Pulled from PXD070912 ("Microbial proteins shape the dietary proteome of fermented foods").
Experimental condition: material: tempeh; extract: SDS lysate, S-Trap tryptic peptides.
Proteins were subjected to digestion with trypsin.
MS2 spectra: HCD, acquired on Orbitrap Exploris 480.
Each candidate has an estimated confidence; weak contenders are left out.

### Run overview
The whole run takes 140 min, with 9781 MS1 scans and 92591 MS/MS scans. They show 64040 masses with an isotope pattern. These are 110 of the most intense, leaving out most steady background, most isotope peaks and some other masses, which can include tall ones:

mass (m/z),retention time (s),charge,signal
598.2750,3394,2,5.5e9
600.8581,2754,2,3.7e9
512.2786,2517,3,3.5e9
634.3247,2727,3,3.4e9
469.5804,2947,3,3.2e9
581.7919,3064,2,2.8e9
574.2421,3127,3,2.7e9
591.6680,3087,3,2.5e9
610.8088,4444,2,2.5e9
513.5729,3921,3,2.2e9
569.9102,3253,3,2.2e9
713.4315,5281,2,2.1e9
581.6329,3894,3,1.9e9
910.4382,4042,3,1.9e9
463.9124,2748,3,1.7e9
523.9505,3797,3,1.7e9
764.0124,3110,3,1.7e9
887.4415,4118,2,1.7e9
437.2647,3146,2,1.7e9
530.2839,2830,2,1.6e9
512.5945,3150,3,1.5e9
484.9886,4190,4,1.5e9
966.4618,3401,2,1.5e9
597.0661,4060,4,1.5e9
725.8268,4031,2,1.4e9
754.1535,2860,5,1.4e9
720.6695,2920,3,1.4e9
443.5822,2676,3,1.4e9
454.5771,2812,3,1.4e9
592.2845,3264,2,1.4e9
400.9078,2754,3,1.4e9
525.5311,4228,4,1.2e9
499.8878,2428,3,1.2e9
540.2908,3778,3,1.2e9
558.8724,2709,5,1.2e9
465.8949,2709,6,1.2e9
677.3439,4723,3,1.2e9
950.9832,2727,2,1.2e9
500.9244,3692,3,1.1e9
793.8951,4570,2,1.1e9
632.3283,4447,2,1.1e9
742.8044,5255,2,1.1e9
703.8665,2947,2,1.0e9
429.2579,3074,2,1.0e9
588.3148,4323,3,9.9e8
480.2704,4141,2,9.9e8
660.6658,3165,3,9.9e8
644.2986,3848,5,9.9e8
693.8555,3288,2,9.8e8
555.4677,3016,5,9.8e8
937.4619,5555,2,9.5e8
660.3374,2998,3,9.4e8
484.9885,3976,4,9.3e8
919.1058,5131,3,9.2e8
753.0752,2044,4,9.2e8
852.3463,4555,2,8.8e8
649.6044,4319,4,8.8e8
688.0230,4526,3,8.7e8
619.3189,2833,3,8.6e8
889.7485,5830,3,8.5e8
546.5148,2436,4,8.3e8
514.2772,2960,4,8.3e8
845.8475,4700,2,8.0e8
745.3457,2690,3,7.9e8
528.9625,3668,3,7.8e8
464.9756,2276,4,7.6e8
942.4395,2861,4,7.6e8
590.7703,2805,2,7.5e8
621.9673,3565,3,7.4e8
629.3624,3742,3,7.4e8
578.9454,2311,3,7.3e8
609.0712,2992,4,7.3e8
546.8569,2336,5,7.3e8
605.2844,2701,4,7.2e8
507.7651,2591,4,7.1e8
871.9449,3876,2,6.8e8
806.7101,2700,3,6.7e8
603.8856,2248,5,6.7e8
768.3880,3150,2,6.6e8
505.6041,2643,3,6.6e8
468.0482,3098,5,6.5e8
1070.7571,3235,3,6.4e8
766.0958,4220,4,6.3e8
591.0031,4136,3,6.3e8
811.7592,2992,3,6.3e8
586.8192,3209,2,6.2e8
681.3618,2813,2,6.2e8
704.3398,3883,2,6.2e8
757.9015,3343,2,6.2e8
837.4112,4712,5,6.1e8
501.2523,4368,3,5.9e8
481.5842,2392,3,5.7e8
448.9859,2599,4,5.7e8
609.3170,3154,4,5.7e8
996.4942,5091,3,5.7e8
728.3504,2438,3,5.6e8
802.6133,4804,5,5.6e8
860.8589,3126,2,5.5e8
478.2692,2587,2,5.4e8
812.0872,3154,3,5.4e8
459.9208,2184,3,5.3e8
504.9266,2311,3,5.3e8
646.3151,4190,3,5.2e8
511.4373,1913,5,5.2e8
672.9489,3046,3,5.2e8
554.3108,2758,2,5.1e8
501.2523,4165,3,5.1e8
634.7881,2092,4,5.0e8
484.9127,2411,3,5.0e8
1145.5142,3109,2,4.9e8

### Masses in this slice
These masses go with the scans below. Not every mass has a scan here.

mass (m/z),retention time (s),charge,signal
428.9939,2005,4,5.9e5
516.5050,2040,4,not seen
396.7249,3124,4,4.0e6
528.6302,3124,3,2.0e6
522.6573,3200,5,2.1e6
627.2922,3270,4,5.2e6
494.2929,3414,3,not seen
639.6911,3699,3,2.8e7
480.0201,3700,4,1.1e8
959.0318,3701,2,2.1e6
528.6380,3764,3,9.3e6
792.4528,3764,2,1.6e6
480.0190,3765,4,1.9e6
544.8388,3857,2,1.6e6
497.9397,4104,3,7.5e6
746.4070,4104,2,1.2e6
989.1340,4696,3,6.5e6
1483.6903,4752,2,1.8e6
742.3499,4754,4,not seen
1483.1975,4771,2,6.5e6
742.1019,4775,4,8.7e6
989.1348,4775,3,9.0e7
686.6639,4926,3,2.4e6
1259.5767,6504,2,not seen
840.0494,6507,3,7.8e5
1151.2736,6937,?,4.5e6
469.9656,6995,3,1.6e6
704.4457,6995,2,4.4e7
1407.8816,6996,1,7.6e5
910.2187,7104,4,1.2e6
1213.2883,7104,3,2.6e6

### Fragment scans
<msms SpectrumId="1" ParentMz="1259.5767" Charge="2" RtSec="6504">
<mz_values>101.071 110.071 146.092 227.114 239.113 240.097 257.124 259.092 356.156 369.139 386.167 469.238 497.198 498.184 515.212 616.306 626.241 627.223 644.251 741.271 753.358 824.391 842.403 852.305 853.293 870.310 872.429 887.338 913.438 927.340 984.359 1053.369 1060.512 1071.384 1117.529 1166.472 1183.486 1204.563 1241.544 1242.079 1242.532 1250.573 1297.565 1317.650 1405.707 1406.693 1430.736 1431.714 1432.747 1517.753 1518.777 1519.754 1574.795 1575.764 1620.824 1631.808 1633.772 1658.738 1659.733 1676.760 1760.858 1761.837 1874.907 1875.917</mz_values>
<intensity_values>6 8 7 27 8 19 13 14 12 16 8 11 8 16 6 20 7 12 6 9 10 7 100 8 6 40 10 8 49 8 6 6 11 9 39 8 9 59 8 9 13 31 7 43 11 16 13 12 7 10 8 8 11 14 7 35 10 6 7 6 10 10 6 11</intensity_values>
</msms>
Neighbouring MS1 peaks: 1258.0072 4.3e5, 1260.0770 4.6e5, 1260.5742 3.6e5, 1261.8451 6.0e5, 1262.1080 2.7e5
Call: QQEEENEGGSILSGFAPEFLEHA
Conf.: 99%
Marked peaks: 227.114 y2, 356.156 y3, 469.238 y4, 616.306 y5, 842.403 y7, 913.438 y8, 1060.512 y9, 1117.529 y10, 1204.563 y11, 1317.650 y12, 1430.736 y13, 1517.753 y14, 1574.795 y15, 1631.808 y16, 1760.858 y17, 1874.907 y18, 257.124 b2, 386.167 b3, 515.212 b4, 644.251 b5, 887.338 b7, 1676.760 b16, 824.391 y7-H2O, 239.113 b2-H2O, 240.097 b2-NH3, 369.139 b3-NH3, 497.198 b4-H2O, 498.184 b4-NH3, 626.241 b5-H2O, 627.223 b5-NH3, 741.271 b6-NH3, 870.310 b7-NH3, 927.340 b8-NH3, 984.359 b9-NH3, 1071.384 b10-NH3, 1183.486 b11-H2O, 1297.565 b12-NH3, 1658.738 b16-H2O, 1659.733 b16-NH3, 101.071 a1, 1250.573 p-H2O^2, 259.092 internal-EE, 753.358 internal-PEFLEH, 110.071 H immonium, 1875.917 y18 iso1

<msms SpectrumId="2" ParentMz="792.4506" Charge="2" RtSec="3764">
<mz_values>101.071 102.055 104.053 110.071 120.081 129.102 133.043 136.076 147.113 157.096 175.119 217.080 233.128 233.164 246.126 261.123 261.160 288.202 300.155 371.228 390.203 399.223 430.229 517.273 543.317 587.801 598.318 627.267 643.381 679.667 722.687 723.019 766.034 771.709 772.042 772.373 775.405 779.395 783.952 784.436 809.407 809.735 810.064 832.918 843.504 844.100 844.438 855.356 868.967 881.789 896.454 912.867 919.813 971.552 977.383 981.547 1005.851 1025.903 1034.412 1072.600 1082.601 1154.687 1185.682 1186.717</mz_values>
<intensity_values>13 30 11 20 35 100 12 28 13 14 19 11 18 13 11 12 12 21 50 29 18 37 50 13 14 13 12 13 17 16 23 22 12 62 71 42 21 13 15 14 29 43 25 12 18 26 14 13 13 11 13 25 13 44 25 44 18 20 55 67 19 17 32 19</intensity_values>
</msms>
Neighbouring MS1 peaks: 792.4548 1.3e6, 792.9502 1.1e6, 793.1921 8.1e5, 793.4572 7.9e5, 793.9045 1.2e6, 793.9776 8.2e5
Call: LADVLTGATAKLPADK
Conf.: 99%
Marked peaks: 147.113 y1, 430.229 y4, 543.317 y5, 971.552 y10, 1072.600 y11, 1185.682 y12, 300.155 b3, 399.223 b4, 1154.687 b12, 129.102 y1-H2O, 371.228 a4

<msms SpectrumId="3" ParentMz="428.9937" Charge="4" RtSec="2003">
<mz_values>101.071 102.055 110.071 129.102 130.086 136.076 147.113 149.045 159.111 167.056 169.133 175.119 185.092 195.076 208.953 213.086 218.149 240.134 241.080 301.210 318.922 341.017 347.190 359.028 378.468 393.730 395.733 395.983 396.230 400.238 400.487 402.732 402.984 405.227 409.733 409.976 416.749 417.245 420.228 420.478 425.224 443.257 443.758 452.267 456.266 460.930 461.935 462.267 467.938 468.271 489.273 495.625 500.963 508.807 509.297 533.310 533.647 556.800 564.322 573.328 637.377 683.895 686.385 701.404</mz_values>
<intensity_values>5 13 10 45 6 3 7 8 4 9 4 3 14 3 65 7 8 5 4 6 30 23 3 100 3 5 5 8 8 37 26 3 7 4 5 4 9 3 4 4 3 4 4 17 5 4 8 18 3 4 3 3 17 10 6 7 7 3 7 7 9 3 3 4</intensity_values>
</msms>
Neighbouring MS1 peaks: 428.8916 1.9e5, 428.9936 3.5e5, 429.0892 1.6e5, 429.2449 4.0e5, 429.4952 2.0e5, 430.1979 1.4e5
Call: DPVQKELATQKKEAK
Conf.: 99%
Marked peaks: 147.113 y1, 218.149 y2, 347.190 y3, 416.749 y7^2, 452.267 y8^2, 508.807 y9^2, 573.328 y10^2, 637.377 y11^2, 701.404 y12^2, 467.938 y12^3, 500.963 y13^3, 533.310 y14^3, 400.238 y14^4, 213.086 b2, 683.895 b12^2, 456.266 b12^3, 129.102 y1-H2O, 130.086 y1-NH3, 443.257 y8-H2O^2, 443.758 y8-NH3^2, 564.322 y10-H2O^2, 195.076 b2-H2O, 185.092 a2, 101.071 Q immonium, 102.055 E immonium, 400.487 y14^4 iso1, 468.271 y12^3 iso1, 533.647 y14^3 iso1

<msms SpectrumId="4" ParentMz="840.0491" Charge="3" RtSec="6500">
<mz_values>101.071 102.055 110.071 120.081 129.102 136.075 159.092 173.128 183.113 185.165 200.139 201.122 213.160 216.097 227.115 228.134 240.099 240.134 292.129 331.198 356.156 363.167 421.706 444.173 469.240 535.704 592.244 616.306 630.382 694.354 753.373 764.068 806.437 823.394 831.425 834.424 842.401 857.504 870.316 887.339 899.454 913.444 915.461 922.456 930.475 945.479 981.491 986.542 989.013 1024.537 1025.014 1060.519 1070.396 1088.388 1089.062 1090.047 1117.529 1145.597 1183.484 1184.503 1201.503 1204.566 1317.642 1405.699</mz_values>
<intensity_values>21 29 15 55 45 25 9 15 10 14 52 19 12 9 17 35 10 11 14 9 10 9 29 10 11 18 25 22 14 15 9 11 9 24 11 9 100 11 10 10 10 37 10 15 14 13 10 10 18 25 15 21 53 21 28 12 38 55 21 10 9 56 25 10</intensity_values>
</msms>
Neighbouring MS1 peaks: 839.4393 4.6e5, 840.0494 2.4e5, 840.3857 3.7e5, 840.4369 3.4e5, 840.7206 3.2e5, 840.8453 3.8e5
Same neutral mass as scan 1, at another charge and at about the same time. The peaks in common include scan 1's y4, y5, y7, y8, y9, y10, y11 and y12.
Call: QQEEENEGGSILSGFAPEFLEHA
Conf.: 99%
Marked peaks: 227.115 y2, 356.156 y3, 469.240 y4, 616.306 y5, 842.401 y7, 421.706 y7^2, 913.444 y8, 1060.519 y9, 1117.529 y10, 1204.566 y11, 1317.642 y12, 887.339 b7, 1201.503 b11, 240.099 b2-NH3, 870.316 b7-NH3, 1070.396 b10-H2O, 1183.484 b11-H2O, 101.071 a1, 173.128 internal-SI-CO, 183.113 internal-SI-H2O, 201.122 internal-SI, 292.129 internal-SGF, 363.167 internal-SGFA, 102.055 E immonium, 110.071 H immonium, 120.081 F immonium

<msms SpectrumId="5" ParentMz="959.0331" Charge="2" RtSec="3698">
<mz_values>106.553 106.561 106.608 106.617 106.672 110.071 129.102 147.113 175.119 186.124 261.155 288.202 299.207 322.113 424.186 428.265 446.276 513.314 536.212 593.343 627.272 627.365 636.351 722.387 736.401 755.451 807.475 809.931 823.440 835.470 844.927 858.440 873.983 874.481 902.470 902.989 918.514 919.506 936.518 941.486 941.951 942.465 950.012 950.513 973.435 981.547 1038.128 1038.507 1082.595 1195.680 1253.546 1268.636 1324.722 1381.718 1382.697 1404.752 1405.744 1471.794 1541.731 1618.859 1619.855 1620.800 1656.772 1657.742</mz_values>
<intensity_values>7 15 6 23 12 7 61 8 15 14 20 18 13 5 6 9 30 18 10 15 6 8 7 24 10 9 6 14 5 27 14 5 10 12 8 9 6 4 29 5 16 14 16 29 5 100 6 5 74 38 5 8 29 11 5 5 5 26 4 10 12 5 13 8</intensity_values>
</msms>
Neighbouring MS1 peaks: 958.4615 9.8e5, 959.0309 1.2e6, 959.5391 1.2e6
Call: LGKFFEITPEKNPQLR
Conf.: 99%
Marked peaks: 175.119 y1, 288.202 y2, 513.314 y4, 755.451 y6, 981.547 y8, 1082.595 y9, 1195.680 y10, 1324.722 y11, 1471.794 y12, 736.401 y12^2, 1618.859 y13, 809.931 y13^2, 873.983 y14^2, 299.207 b3, 446.276 b4, 593.343 b5, 722.387 b6, 835.470 b7, 936.518 b8, 1404.752 b12, 428.265 b4-H2O, 918.514 b8-H2O, 807.475 a7, 950.513 p-NH3^2, 186.124 internal-GK, 424.186 internal-FFE, 874.481 y14^2 iso1, 1405.744 b12 iso1, 1619.855 y13 iso1

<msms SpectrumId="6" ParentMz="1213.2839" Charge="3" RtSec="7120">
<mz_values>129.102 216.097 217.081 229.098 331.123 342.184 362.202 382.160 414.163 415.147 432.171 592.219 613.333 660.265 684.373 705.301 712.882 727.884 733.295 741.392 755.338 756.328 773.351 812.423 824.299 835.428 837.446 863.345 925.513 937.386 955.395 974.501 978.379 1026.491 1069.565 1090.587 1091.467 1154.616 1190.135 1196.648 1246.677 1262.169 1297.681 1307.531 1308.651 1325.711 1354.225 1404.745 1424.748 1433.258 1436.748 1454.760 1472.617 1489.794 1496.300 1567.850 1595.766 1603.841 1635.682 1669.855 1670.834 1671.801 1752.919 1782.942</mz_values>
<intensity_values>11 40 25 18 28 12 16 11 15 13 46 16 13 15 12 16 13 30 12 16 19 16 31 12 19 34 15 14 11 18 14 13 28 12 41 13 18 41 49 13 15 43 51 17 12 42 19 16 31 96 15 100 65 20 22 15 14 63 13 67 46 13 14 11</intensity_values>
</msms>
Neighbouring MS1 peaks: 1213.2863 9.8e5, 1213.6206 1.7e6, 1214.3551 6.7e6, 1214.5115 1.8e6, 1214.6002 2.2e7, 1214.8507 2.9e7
Call: TNDTPMIGTLAGANSLLNALPEEVIQHTFNLKSQ
Conf.: 90%
Marked peaks: 362.202 y3, 837.446 y7, 974.501 y8, 1669.855 y14, 835.428 y14^2, 1782.942 y15, 1262.169 y23^2, 1297.681 y24^2, 1354.225 y25^2, 1404.745 y26^2, 1433.258 y27^2, 1489.794 y28^2, 1603.841 y30^2, 216.097 b2, 331.123 b3, 432.171 b4, 660.265 b6, 773.351 b7, 1670.834 b17, 217.081 y2-NH3, 1424.748 y27-NH3^2, 414.163 b4-H2O, 415.147 b4-NH3, 755.338 b7-H2O, 756.328 b7-NH3, 1026.491 b10-H2O, 229.098 internal-PM, 342.184 internal-PMI, 613.333 internal-PMIGTL

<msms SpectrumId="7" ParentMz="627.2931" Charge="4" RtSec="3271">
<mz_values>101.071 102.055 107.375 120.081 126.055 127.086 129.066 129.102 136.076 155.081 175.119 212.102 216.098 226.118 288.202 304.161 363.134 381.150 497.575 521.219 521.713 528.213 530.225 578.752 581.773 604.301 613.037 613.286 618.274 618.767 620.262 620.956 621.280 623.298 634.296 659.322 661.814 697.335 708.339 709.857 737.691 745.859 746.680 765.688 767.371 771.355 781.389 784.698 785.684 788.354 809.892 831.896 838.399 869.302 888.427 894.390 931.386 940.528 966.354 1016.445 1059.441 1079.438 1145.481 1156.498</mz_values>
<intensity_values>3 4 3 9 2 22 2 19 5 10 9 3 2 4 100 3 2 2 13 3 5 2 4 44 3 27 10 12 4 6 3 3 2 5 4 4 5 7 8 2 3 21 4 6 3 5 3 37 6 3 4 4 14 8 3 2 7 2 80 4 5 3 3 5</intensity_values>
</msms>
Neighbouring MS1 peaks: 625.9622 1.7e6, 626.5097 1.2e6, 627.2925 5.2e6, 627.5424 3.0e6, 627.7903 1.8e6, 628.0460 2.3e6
Call: GPGGDFGDKGGAPADYRPSFGGGPGGR
Conf.: 99%
Marked peaks: 175.119 y1, 888.427 y10, 604.301 y12^2, 661.814 y13^2, 697.335 y14^2, 745.859 y15^2, 497.575 y15^3, 809.892 y17^2, 838.399 y18^2, 659.322 y21^3, 708.339 y22^3, 746.680 y23^3, 765.688 y24^3, 784.698 y25^3, 613.037 y26^4, 155.081 b2, 212.102 b3, 1016.445 b12, 127.086 a2, 226.118 internal-GAP, 120.081 F immonium, 136.076 Y immonium, 613.286 y26^4 iso1

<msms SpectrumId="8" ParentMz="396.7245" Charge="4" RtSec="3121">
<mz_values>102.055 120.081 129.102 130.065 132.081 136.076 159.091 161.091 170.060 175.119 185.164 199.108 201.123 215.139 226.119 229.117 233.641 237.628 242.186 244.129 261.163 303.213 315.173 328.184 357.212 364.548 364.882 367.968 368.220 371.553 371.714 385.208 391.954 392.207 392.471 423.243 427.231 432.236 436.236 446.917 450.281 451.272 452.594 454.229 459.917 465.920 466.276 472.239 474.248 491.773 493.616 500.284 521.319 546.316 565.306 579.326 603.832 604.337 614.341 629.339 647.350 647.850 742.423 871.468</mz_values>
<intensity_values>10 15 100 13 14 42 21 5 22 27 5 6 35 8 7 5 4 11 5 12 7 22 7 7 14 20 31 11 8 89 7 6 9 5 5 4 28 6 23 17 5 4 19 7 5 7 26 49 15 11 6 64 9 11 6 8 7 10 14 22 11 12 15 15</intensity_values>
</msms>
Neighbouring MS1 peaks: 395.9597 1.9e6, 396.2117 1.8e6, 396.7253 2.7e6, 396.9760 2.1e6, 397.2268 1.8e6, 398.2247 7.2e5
Call: DLKDIKELYYKR
Conf.: 99%
Marked peaks: 175.119 y1, 303.213 y2, 466.276 y3, 233.641 y3^2, 629.339 y4, 315.173 y4^2, 742.423 y5, 371.714 y5^2, 871.468 y6, 436.236 y6^2, 500.284 y7^2, 371.553 y8^3, 614.341 y9^2, 452.594 y10^3, 367.968 y11^4, 229.117 b2, 357.212 b3, 472.239 b4, 427.231 y6-H2O^2, 491.773 y7-NH3^2, 454.229 b4-H2O, 201.123 a2, 392.471 p-NH3^4, 242.186 internal-LK, 244.129 internal-KD, 102.055 E immonium, 136.076 Y immonium, 368.220 y11^4 iso1

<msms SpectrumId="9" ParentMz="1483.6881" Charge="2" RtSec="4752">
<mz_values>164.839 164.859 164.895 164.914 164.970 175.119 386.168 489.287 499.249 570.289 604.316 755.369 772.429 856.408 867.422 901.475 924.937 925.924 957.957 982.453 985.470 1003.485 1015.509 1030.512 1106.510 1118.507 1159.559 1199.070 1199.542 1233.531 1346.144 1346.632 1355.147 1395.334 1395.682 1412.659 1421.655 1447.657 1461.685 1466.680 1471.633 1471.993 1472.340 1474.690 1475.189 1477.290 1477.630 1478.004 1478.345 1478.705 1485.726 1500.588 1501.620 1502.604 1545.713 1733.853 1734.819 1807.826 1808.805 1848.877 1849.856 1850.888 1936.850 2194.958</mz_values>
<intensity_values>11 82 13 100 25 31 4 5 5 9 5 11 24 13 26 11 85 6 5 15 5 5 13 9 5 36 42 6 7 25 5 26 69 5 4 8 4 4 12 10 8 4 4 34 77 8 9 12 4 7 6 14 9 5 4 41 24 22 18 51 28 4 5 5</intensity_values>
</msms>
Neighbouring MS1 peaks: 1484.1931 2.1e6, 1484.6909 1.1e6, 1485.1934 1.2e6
Call: AADQIAGQTFN(deam)DVGRFDEEEGVVNVER
Conf.: 99%
Marked peaks: 175.119 y1, 772.429 y7, 901.475 y8, 1030.512 y9, 1159.559 y10, 1421.655 y12, 1733.853 y15, 867.422 y15^2, 1848.877 y16, 924.937 y16^2, 982.453 y17^2, 1106.510 y19^2, 1199.070 y21^2, 1355.147 y24^2, 1412.659 y25^2, 386.168 b4, 499.249 b5, 570.289 b6, 755.369 b8, 856.408 b9, 1003.485 b10, 1118.507 b11, 1233.531 b12, 1545.713 b15, 1807.826 b17, 1936.850 b18, 2194.958 b20, 1346.144 y24-H2O^2, 1346.632 y24-NH3^2, 985.470 b10-H2O, 1474.690 p-H2O^2, 1475.189 p-NH3^2

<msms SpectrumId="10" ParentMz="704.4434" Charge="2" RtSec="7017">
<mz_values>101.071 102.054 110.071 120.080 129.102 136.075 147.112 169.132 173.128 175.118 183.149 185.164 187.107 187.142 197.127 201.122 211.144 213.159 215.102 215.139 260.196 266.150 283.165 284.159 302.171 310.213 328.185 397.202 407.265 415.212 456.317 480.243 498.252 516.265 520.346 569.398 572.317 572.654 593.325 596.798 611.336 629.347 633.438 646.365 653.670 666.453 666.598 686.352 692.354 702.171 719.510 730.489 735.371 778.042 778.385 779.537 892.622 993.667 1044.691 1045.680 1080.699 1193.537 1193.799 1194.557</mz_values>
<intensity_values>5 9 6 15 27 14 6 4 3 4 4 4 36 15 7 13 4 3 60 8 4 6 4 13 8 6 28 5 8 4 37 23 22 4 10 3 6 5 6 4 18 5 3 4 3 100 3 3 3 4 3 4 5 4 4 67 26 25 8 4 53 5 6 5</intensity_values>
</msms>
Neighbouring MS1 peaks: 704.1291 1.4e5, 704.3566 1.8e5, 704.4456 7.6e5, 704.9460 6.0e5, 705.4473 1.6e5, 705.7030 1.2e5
Call: DVISTIIPLPVIK
Conf.: 99%
Marked peaks: 147.112 y1, 260.196 y2, 456.317 y4, 569.398 y5, 666.453 y6, 779.537 y7, 892.622 y8, 993.667 y9, 1080.699 y10, 215.102 b2, 328.185 b3, 516.265 b5, 629.347 b6, 129.102 y1-H2O, 498.252 b5-H2O, 611.336 b6-H2O, 187.107 a2, 169.132 internal-PV-CO, 173.128 internal-IS-CO, 183.149 internal-IP-CO, 185.164 internal-VI-CO, 187.142 internal-TI-CO, 197.127 internal-PV, 201.122 internal-IS, 211.144 internal-IP, 213.159 internal-VI, 215.139 internal-TI, 284.159 internal-IST-H2O, 302.171 internal-IST, 310.213 internal-LPV, 407.265 internal-PLPV, 520.346 internal-PLPVI

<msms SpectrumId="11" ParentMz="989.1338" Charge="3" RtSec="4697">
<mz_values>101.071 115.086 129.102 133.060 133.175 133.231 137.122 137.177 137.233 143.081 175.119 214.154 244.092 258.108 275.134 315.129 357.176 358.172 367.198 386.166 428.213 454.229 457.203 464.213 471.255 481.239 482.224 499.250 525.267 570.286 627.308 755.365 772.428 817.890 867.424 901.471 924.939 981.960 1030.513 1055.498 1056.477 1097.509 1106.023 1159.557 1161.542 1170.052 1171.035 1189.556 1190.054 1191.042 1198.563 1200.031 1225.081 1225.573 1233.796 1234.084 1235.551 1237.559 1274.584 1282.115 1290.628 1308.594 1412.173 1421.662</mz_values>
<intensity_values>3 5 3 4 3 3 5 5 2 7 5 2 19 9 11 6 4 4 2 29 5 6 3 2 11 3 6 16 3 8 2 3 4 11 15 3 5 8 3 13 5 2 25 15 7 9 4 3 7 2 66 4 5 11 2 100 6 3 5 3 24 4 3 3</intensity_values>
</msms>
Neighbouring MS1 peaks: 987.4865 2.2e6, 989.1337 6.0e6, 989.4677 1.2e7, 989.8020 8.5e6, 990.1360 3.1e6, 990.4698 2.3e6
Relative to scan 9, the neutral mass is about 0.98 Da lighter. Shared peaks include scan 9's y1, y7, y8, y9, y10, y12, y15^2 and y16^2. Shifted by that mass, divided by the ion's charge: scan 9's y17^2 to 981.960, y19^2 to 1106.023, y21^2 to 1198.563, y25^2 to 1412.173.
Call: AADQIAGQTFNDVGRFDEEEGVVNVER
Conf.: 99%
Marked peaks: 175.119 y1, 772.428 y7, 901.471 y8, 1030.513 y9, 1159.557 y10, 1274.584 y11, 1421.662 y12, 817.890 y14^2, 867.424 y15^2, 924.939 y16^2, 981.960 y17^2, 1055.498 y18^2, 1106.023 y19^2, 1170.052 y20^2, 1198.563 y21^2, 1234.084 y22^2, 1290.628 y23^2, 1412.173 y25^2, 143.081 b2, 258.108 b3, 386.166 b4, 499.250 b5, 570.286 b6, 627.308 b7, 755.365 b8, 1161.542 y20-NH3^2, 1189.556 y21-H2O^2, 1190.054 y21-NH3^2, 1225.573 y22-NH3^2, 1282.115 y23-NH3^2, 481.239 b5-H2O, 482.224 b5-NH3, 115.086 a2, 358.172 a4, 471.255 a5, 244.092 internal-DQ, 315.129 internal-ADQ, 357.176 internal-DQI, 428.213 internal-ADQI, 101.071 Q immonium

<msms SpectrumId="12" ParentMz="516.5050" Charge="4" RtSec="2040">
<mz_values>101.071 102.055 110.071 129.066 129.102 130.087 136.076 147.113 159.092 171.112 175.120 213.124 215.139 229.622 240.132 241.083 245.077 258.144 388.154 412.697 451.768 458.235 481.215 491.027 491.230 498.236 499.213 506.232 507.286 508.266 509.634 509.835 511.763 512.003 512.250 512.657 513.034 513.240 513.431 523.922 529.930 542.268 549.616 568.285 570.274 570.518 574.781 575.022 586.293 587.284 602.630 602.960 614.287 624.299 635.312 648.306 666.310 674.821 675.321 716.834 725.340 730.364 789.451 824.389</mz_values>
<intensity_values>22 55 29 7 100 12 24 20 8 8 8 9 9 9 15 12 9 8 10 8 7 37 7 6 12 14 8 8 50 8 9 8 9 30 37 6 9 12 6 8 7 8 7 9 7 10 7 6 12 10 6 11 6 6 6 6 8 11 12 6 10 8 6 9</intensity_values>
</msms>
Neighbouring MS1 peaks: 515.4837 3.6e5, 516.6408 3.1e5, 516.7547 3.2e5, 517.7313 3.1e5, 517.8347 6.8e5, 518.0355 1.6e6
Call: EKC(cam)GIEKENNFKQPGER
Conf.: 90%
Marked peaks: 175.120 y1, 458.235 y4, 229.622 y4^2, 586.293 y5, 602.630 y15^3, 258.144 b2, 675.321 b11^2, 568.285 b14^3, 587.284 b15^3, 240.132 b2-H2O, 570.274 b5-H2O, 666.310 b11-H2O^2, 730.364 b12-H2O^2, 102.055 a1, 512.003 p-H2O^4, 512.250 p-NH3^4, 101.071 Q immonium, 602.960 y15^3 iso1

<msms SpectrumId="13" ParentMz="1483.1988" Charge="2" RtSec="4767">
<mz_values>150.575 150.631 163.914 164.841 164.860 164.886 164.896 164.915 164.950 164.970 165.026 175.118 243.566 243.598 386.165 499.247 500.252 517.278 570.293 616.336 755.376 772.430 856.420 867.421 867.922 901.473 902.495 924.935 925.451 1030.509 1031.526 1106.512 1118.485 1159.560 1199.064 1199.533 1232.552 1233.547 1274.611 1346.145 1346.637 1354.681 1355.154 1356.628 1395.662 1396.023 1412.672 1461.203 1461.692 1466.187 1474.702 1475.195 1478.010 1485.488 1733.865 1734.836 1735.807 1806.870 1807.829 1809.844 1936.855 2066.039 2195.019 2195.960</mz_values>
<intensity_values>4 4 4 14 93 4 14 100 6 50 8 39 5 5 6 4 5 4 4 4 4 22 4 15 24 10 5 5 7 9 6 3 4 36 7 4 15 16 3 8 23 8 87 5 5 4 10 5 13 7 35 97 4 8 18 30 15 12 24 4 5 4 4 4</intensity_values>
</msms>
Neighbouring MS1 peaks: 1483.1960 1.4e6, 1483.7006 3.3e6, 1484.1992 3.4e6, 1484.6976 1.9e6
Same neutral mass as scan 11, in a different charge state. The peaks in common include that scan's y1, y7, y8, y9, y10, y11, y15^2 and y16^2.
Call: AADQIAGQTFNDVGRFDEEEGVVNVER
Conf.: 99%
Marked peaks: 175.118 y1, 517.278 y4, 616.336 y5, 772.430 y7, 901.473 y8, 1030.509 y9, 1159.560 y10, 1274.611 y11, 1733.865 y15, 867.421 y15^2, 924.935 y16^2, 386.165 b4, 499.247 b5, 570.293 b6, 755.376 b8, 856.420 b9, 1232.552 b12, 1806.870 b17, 500.252 y4-NH3, 1346.145 y24-NH3^2, 1474.702 p-NH3^2, 867.922 y15^2 iso1, 1233.547 b12 iso1, 1346.637 y24-NH3^2 iso1, 1475.195 p-NH3^2 iso1

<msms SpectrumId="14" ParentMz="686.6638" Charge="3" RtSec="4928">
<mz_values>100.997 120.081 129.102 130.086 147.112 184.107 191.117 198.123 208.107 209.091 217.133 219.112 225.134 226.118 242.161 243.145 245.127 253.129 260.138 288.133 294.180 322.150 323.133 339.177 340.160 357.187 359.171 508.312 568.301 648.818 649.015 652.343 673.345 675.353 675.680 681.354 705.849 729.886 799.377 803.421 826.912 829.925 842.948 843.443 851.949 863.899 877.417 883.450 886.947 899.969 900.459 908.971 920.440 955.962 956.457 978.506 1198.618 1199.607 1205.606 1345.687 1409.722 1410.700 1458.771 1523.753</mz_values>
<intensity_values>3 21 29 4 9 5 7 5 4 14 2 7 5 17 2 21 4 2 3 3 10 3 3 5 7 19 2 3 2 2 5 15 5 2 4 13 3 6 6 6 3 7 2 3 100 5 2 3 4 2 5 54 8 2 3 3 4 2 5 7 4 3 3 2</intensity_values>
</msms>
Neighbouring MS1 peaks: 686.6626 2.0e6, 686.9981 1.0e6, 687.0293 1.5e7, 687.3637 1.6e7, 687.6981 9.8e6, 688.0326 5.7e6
Call: FALESFWDGKSSAEDLQK
Conf.: 90%
Marked peaks: 147.112 y1, 877.417 y8, 799.377 y14^2, 863.899 y15^2, 920.440 y16^2, 955.962 y17^2, 219.112 b2, 129.102 y1-H2O, 130.086 y1-NH3, 191.117 a2, 120.081 F immonium, 956.457 y17^2 iso1
Likely co-fragmented peptide: NKNPFLFGSNRFETLFK (3+), giving 243.145 b2, 294.180 y2, 357.187 b3, 508.312 y4, 1198.618 y10, 1345.687 y11, 1458.771 y12

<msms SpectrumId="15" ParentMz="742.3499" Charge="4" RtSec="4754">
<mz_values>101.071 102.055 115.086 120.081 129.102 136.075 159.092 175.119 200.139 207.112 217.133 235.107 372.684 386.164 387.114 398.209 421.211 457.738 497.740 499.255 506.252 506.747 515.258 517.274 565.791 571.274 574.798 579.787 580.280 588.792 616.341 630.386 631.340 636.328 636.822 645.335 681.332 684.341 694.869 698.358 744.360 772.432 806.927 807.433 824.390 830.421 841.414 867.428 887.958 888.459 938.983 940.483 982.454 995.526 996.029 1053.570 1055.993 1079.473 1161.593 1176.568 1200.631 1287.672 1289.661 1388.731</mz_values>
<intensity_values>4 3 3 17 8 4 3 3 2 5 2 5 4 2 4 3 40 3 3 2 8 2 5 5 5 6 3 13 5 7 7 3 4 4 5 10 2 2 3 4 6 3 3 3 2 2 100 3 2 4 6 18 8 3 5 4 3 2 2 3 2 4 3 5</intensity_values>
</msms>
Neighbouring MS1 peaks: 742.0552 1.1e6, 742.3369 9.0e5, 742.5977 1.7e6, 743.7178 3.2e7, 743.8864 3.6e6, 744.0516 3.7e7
Same neutral mass as scan 9, in a different charge state and at about the same time. Shared peaks include that scan's b4, b5, y1, y7, y15^2 and y17^2.
Call: AADQIAGQTFN(deam)DVGRFDEEEGVVNVER
Conf.: 85%
Competing matches: something unlisted (15%)
Marked peaks: 175.119 y1, 517.274 y4, 616.341 y5, 772.432 y7, 580.280 y10^2, 867.428 y15^2, 982.454 y17^2, 1055.993 y18^2, 386.164 b4, 499.255 b5, 571.274 y10-H2O^2, 115.086 a2, 101.071 Q immonium, 102.055 E immonium, 120.081 F immonium

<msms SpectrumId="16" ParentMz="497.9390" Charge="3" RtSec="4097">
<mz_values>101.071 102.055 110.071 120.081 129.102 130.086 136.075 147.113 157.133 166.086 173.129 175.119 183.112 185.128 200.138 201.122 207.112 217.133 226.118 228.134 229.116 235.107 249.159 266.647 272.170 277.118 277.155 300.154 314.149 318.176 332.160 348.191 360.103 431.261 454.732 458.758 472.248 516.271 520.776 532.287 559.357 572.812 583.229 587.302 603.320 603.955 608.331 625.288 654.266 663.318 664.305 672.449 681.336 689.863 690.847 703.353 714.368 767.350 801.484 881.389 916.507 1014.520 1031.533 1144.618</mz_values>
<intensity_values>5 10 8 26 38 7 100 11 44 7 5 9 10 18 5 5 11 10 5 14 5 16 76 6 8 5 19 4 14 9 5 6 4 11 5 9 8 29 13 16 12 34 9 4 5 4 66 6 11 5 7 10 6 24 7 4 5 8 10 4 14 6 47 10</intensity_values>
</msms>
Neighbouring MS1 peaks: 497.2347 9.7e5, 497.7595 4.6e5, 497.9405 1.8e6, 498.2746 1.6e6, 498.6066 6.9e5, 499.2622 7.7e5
Call: LYALDDELKLGNK
Conf.: 99%
Marked peaks: 147.113 y1, 318.176 y3, 431.261 y4, 559.357 y5, 801.484 y7, 916.507 y8, 458.758 y8^2, 1031.533 y9, 516.271 y9^2, 1144.618 y10, 572.812 y10^2, 608.331 y11^2, 689.863 y12^2, 277.155 b2, 348.191 b3, 129.102 y1-H2O, 130.086 y1-NH3, 249.159 a2, 157.133 internal-AL-CO, 185.128 internal-AL, 201.122 internal-LD-CO, 207.112 internal-YA-CO, 229.116 internal-LD, 235.107 internal-YA, 300.154 internal-ALD, 360.103 internal-DDE, 102.055 E immonium, 136.075 Y immonium

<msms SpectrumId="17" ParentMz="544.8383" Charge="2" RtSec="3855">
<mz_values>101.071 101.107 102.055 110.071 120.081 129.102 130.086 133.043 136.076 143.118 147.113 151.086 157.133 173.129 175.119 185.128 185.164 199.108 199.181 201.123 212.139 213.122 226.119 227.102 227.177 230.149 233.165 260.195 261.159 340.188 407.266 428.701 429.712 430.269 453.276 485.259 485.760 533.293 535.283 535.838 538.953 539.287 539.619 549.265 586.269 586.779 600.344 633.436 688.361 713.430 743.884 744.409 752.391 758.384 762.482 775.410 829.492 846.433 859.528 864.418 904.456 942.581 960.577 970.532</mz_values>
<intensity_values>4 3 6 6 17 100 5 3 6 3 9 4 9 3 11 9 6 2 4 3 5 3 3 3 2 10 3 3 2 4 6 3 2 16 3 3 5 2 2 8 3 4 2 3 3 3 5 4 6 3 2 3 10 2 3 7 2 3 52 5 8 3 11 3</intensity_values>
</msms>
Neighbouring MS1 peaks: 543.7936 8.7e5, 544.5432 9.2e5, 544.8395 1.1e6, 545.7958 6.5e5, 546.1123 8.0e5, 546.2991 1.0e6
Call: KTPELIFLK
Conf.: 99%
Marked peaks: 147.113 y1, 260.195 y2, 407.266 y3, 633.436 y5, 762.482 y6, 859.528 y7, 430.269 y7^2, 960.577 y8, 230.149 b2, 829.492 b7, 942.581 b8, 129.102 y1-H2O, 130.086 y1-NH3, 212.139 b2-H2O, 213.122 b2-NH3, 101.107 a1, 535.838 p-H2O^2, 340.188 internal-PEL, 600.344 internal-PELIF, 713.430 internal-PELIFL, 102.055 E immonium, 120.081 F immonium

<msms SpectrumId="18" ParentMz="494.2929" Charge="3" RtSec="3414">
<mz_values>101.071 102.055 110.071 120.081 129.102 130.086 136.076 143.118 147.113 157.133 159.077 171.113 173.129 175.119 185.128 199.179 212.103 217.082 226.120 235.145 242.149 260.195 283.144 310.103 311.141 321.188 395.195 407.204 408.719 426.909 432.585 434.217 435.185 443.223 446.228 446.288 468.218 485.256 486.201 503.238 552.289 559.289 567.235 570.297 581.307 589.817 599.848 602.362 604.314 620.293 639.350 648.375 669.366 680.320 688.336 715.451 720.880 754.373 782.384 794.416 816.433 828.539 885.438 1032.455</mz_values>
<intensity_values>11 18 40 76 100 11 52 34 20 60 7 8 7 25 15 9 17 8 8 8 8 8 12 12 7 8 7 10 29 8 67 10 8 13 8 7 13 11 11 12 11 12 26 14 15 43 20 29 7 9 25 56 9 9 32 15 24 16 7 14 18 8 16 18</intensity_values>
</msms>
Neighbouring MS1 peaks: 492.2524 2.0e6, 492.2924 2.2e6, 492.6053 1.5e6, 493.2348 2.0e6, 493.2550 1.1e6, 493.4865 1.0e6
Call: AIPNQQIIGKLER picked at isotope +1
Conf.: 99%
Marked peaks: 175.119 y1, 602.362 y5, 715.451 y6, 599.848 y10^2, 648.375 y11^2, 432.585 y11^3, 185.128 b2, 157.133 a2, 101.071 Q immonium, 102.055 E immonium

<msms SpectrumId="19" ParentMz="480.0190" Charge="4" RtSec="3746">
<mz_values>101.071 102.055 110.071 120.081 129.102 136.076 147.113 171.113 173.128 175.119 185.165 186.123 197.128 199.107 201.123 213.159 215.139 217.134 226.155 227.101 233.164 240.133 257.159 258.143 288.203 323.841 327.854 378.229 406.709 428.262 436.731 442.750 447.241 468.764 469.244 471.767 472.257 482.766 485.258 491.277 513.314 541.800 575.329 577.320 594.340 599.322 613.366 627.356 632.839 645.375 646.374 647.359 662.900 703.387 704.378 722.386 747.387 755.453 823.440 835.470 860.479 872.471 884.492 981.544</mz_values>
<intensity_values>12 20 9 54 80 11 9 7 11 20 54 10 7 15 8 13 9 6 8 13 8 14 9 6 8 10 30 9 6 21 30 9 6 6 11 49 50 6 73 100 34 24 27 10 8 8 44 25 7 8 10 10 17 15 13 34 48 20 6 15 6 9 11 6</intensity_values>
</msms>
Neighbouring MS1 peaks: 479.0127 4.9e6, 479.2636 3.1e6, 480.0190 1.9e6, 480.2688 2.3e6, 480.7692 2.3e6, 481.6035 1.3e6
The same neutral mass as scan 5, in a different charge state. The peaks in common include that scan's b6, b7, y1, y2, y4, y6 and y8.
Call: LGKFFEITPEKNPQLR
Conf.: 99%
Marked peaks: 175.119 y1, 288.203 y2, 513.314 y4, 257.159 y4^2, 627.356 y5, 755.453 y6, 378.229 y6^2, 884.492 y7, 442.750 y7^2, 981.544 y8, 491.277 y8^2, 327.854 y8^3, 541.800 y9^2, 171.113 b2, 722.386 b6, 835.470 b7, 468.764 b8^2, 482.766 y8-NH3^2, 428.262 b4-H2O, 575.329 b5-H2O, 704.378 b6-H2O, 101.071 Q immonium, 102.055 E immonium, 120.081 F immonium

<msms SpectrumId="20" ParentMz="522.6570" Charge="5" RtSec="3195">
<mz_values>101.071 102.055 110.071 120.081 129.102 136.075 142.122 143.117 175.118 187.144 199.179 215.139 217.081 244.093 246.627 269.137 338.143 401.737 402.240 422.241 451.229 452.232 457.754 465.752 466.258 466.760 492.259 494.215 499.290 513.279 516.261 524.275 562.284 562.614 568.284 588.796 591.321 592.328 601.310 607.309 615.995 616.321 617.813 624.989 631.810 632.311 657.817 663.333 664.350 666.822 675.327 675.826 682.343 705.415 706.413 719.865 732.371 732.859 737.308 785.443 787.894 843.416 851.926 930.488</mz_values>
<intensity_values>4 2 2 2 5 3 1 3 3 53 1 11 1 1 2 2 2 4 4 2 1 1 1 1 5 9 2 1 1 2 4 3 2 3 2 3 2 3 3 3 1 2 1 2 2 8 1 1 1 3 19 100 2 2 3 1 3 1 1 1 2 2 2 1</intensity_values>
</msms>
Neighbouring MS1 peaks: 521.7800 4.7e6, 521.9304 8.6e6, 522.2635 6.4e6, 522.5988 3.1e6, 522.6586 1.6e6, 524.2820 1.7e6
Call: SKDYAGDAVQNIKDYANDAAHKSK
Conf.: 90%
Marked peaks: 499.290 y4, 787.894 y14^2, 851.926 y15^2, 568.284 y15^3, 601.310 y16^3, 624.989 y17^3, 663.333 y18^3, 682.343 y19^3, 494.215 b4, 737.308 b7, 631.810 b12^2, 129.102 y1-H2O, 843.416 y15-NH3^2, 101.071 Q immonium, 110.071 H immonium, 136.075 Y immonium

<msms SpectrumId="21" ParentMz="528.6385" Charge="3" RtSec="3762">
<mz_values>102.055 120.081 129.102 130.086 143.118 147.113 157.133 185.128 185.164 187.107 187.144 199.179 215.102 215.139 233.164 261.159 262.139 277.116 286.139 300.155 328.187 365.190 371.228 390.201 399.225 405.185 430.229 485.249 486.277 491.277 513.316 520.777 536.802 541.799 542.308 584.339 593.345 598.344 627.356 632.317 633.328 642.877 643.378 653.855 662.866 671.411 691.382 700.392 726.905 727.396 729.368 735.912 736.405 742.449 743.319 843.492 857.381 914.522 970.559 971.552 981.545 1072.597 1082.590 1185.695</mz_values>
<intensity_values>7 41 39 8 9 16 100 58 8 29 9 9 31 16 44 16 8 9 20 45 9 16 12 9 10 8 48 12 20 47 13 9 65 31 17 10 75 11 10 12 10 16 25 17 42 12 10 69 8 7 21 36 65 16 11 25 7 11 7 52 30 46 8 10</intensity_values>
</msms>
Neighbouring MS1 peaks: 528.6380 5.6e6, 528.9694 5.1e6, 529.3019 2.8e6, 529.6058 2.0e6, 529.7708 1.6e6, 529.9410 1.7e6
Same neutral mass as scan 2, in a different charge state and at about the same time. The peaks in common include that scan's b3, b4, y1, y4, y10 and y11.
Call: LADVLTGATAKLPADK
Conf.: 99%
Marked peaks: 147.113 y1, 262.139 y2, 430.229 y4, 671.411 y6, 742.449 y7, 843.492 y8, 914.522 y9, 971.552 y10, 486.277 y10^2, 1072.597 y11, 536.802 y11^2, 593.345 y12^2, 642.877 y13^2, 700.392 y14^2, 735.912 y15^2, 185.128 b2, 300.155 b3, 399.225 b4, 129.102 y1-H2O, 130.086 y1-NH3, 584.339 y12-H2O^2, 691.382 y14-H2O^2, 726.905 y15-H2O^2, 727.396 y15-NH3^2, 157.133 a2, 371.228 a4, 187.107 internal-DV-CO, 187.144 internal-LT-CO, 215.102 internal-DV, 215.139 internal-LT, 286.139 internal-ADV, 328.187 internal-DVL, 643.378 y13^2 iso1
Likely co-fragmented peptide: LFEITPEKNPQLR (3+), giving 261.159 b2, 390.201 b3, 513.316 y4, 627.356 y5, 981.545 y8, 1082.590 y9

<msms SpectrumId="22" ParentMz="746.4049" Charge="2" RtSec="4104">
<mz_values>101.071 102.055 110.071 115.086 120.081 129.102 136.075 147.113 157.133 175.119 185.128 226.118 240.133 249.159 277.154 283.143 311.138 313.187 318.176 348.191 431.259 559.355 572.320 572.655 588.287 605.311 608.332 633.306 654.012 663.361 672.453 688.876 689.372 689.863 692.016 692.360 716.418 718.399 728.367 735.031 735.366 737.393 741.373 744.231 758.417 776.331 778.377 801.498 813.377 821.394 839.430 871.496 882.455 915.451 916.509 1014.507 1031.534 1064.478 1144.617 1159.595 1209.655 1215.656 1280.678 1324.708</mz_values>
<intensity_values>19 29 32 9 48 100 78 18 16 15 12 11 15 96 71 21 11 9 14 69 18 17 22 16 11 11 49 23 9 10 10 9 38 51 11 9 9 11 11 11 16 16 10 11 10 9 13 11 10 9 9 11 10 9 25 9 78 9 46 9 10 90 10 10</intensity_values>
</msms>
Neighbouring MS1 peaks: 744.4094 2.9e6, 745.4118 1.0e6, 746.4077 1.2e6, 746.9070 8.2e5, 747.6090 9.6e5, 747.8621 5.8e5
The same neutral mass as scan 16, in a different charge state and at about the same time. The peaks in common include that scan's y3, y4, y5, y8, y9, y10, y11^2 and y12^2.
Call: LYALDDELKLGNK
Conf.: 99%
Marked peaks: 147.113 y1, 318.176 y3, 431.259 y4, 559.355 y5, 916.509 y8, 1031.534 y9, 1144.617 y10, 1215.656 y11, 608.332 y11^2, 689.863 y12^2, 277.154 b2, 348.191 b3, 129.102 y1-H2O, 1014.507 y9-NH3, 915.451 b8-H2O, 249.159 a2, 737.393 p-H2O^2, 157.133 internal-AL-CO, 185.128 internal-AL, 102.055 E immonium, 136.075 Y immonium

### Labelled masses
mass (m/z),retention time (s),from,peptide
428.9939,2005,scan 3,DPVQKELATQKKEAK
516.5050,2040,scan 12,EKC(cam)GIEKENNFKQPGER
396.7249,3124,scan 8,DLKDIKELYYKR
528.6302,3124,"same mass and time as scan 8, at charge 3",DLKDIKELYYKR
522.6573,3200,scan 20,SKDYAGDAVQNIKDYANDAAHKSK
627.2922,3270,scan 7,GPGGDFGDKGGAPADYRPSFGGGPGGR
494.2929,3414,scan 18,AIPNQQIIGKLER picked at isotope +1
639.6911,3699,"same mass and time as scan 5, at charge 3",LGKFFEITPEKNPQLR
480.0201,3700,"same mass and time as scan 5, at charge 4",LGKFFEITPEKNPQLR
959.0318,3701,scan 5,LGKFFEITPEKNPQLR
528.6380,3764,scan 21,LADVLTGATAKLPADK
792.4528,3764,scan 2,LADVLTGATAKLPADK
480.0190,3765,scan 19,LGKFFEITPEKNPQLR
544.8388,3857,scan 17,KTPELIFLK
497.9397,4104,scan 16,LYALDDELKLGNK
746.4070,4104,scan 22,LYALDDELKLGNK
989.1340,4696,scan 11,AADQIAGQTFNDVGRFDEEEGVVNVER
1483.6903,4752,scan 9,AADQIAGQTFN(deam)DVGRFDEEEGVVNVER
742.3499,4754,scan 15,AADQIAGQTFN(deam)DVGRFDEEEGVVNVER
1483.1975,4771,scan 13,AADQIAGQTFNDVGRFDEEEGVVNVER
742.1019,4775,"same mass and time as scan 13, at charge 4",AADQIAGQTFNDVGRFDEEEGVVNVER
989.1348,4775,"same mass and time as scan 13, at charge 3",AADQIAGQTFNDVGRFDEEEGVVNVER
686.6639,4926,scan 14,FALESFWDGKSSAEDLQK
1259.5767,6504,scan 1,QQEEENEGGSILSGFAPEFLEHA
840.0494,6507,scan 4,QQEEENEGGSILSGFAPEFLEHA
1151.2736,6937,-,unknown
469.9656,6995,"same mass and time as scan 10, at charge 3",DVISTIIPLPVIK
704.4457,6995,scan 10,DVISTIIPLPVIK
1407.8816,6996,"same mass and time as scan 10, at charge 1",DVISTIIPLPVIK
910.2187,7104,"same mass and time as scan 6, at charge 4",TNDTPMIGTLAGANSLLNALPEEVIQHTFNLKSQ
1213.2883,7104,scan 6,TNDTPMIGTLAGANSLLNALPEEVIQHTFNLKSQ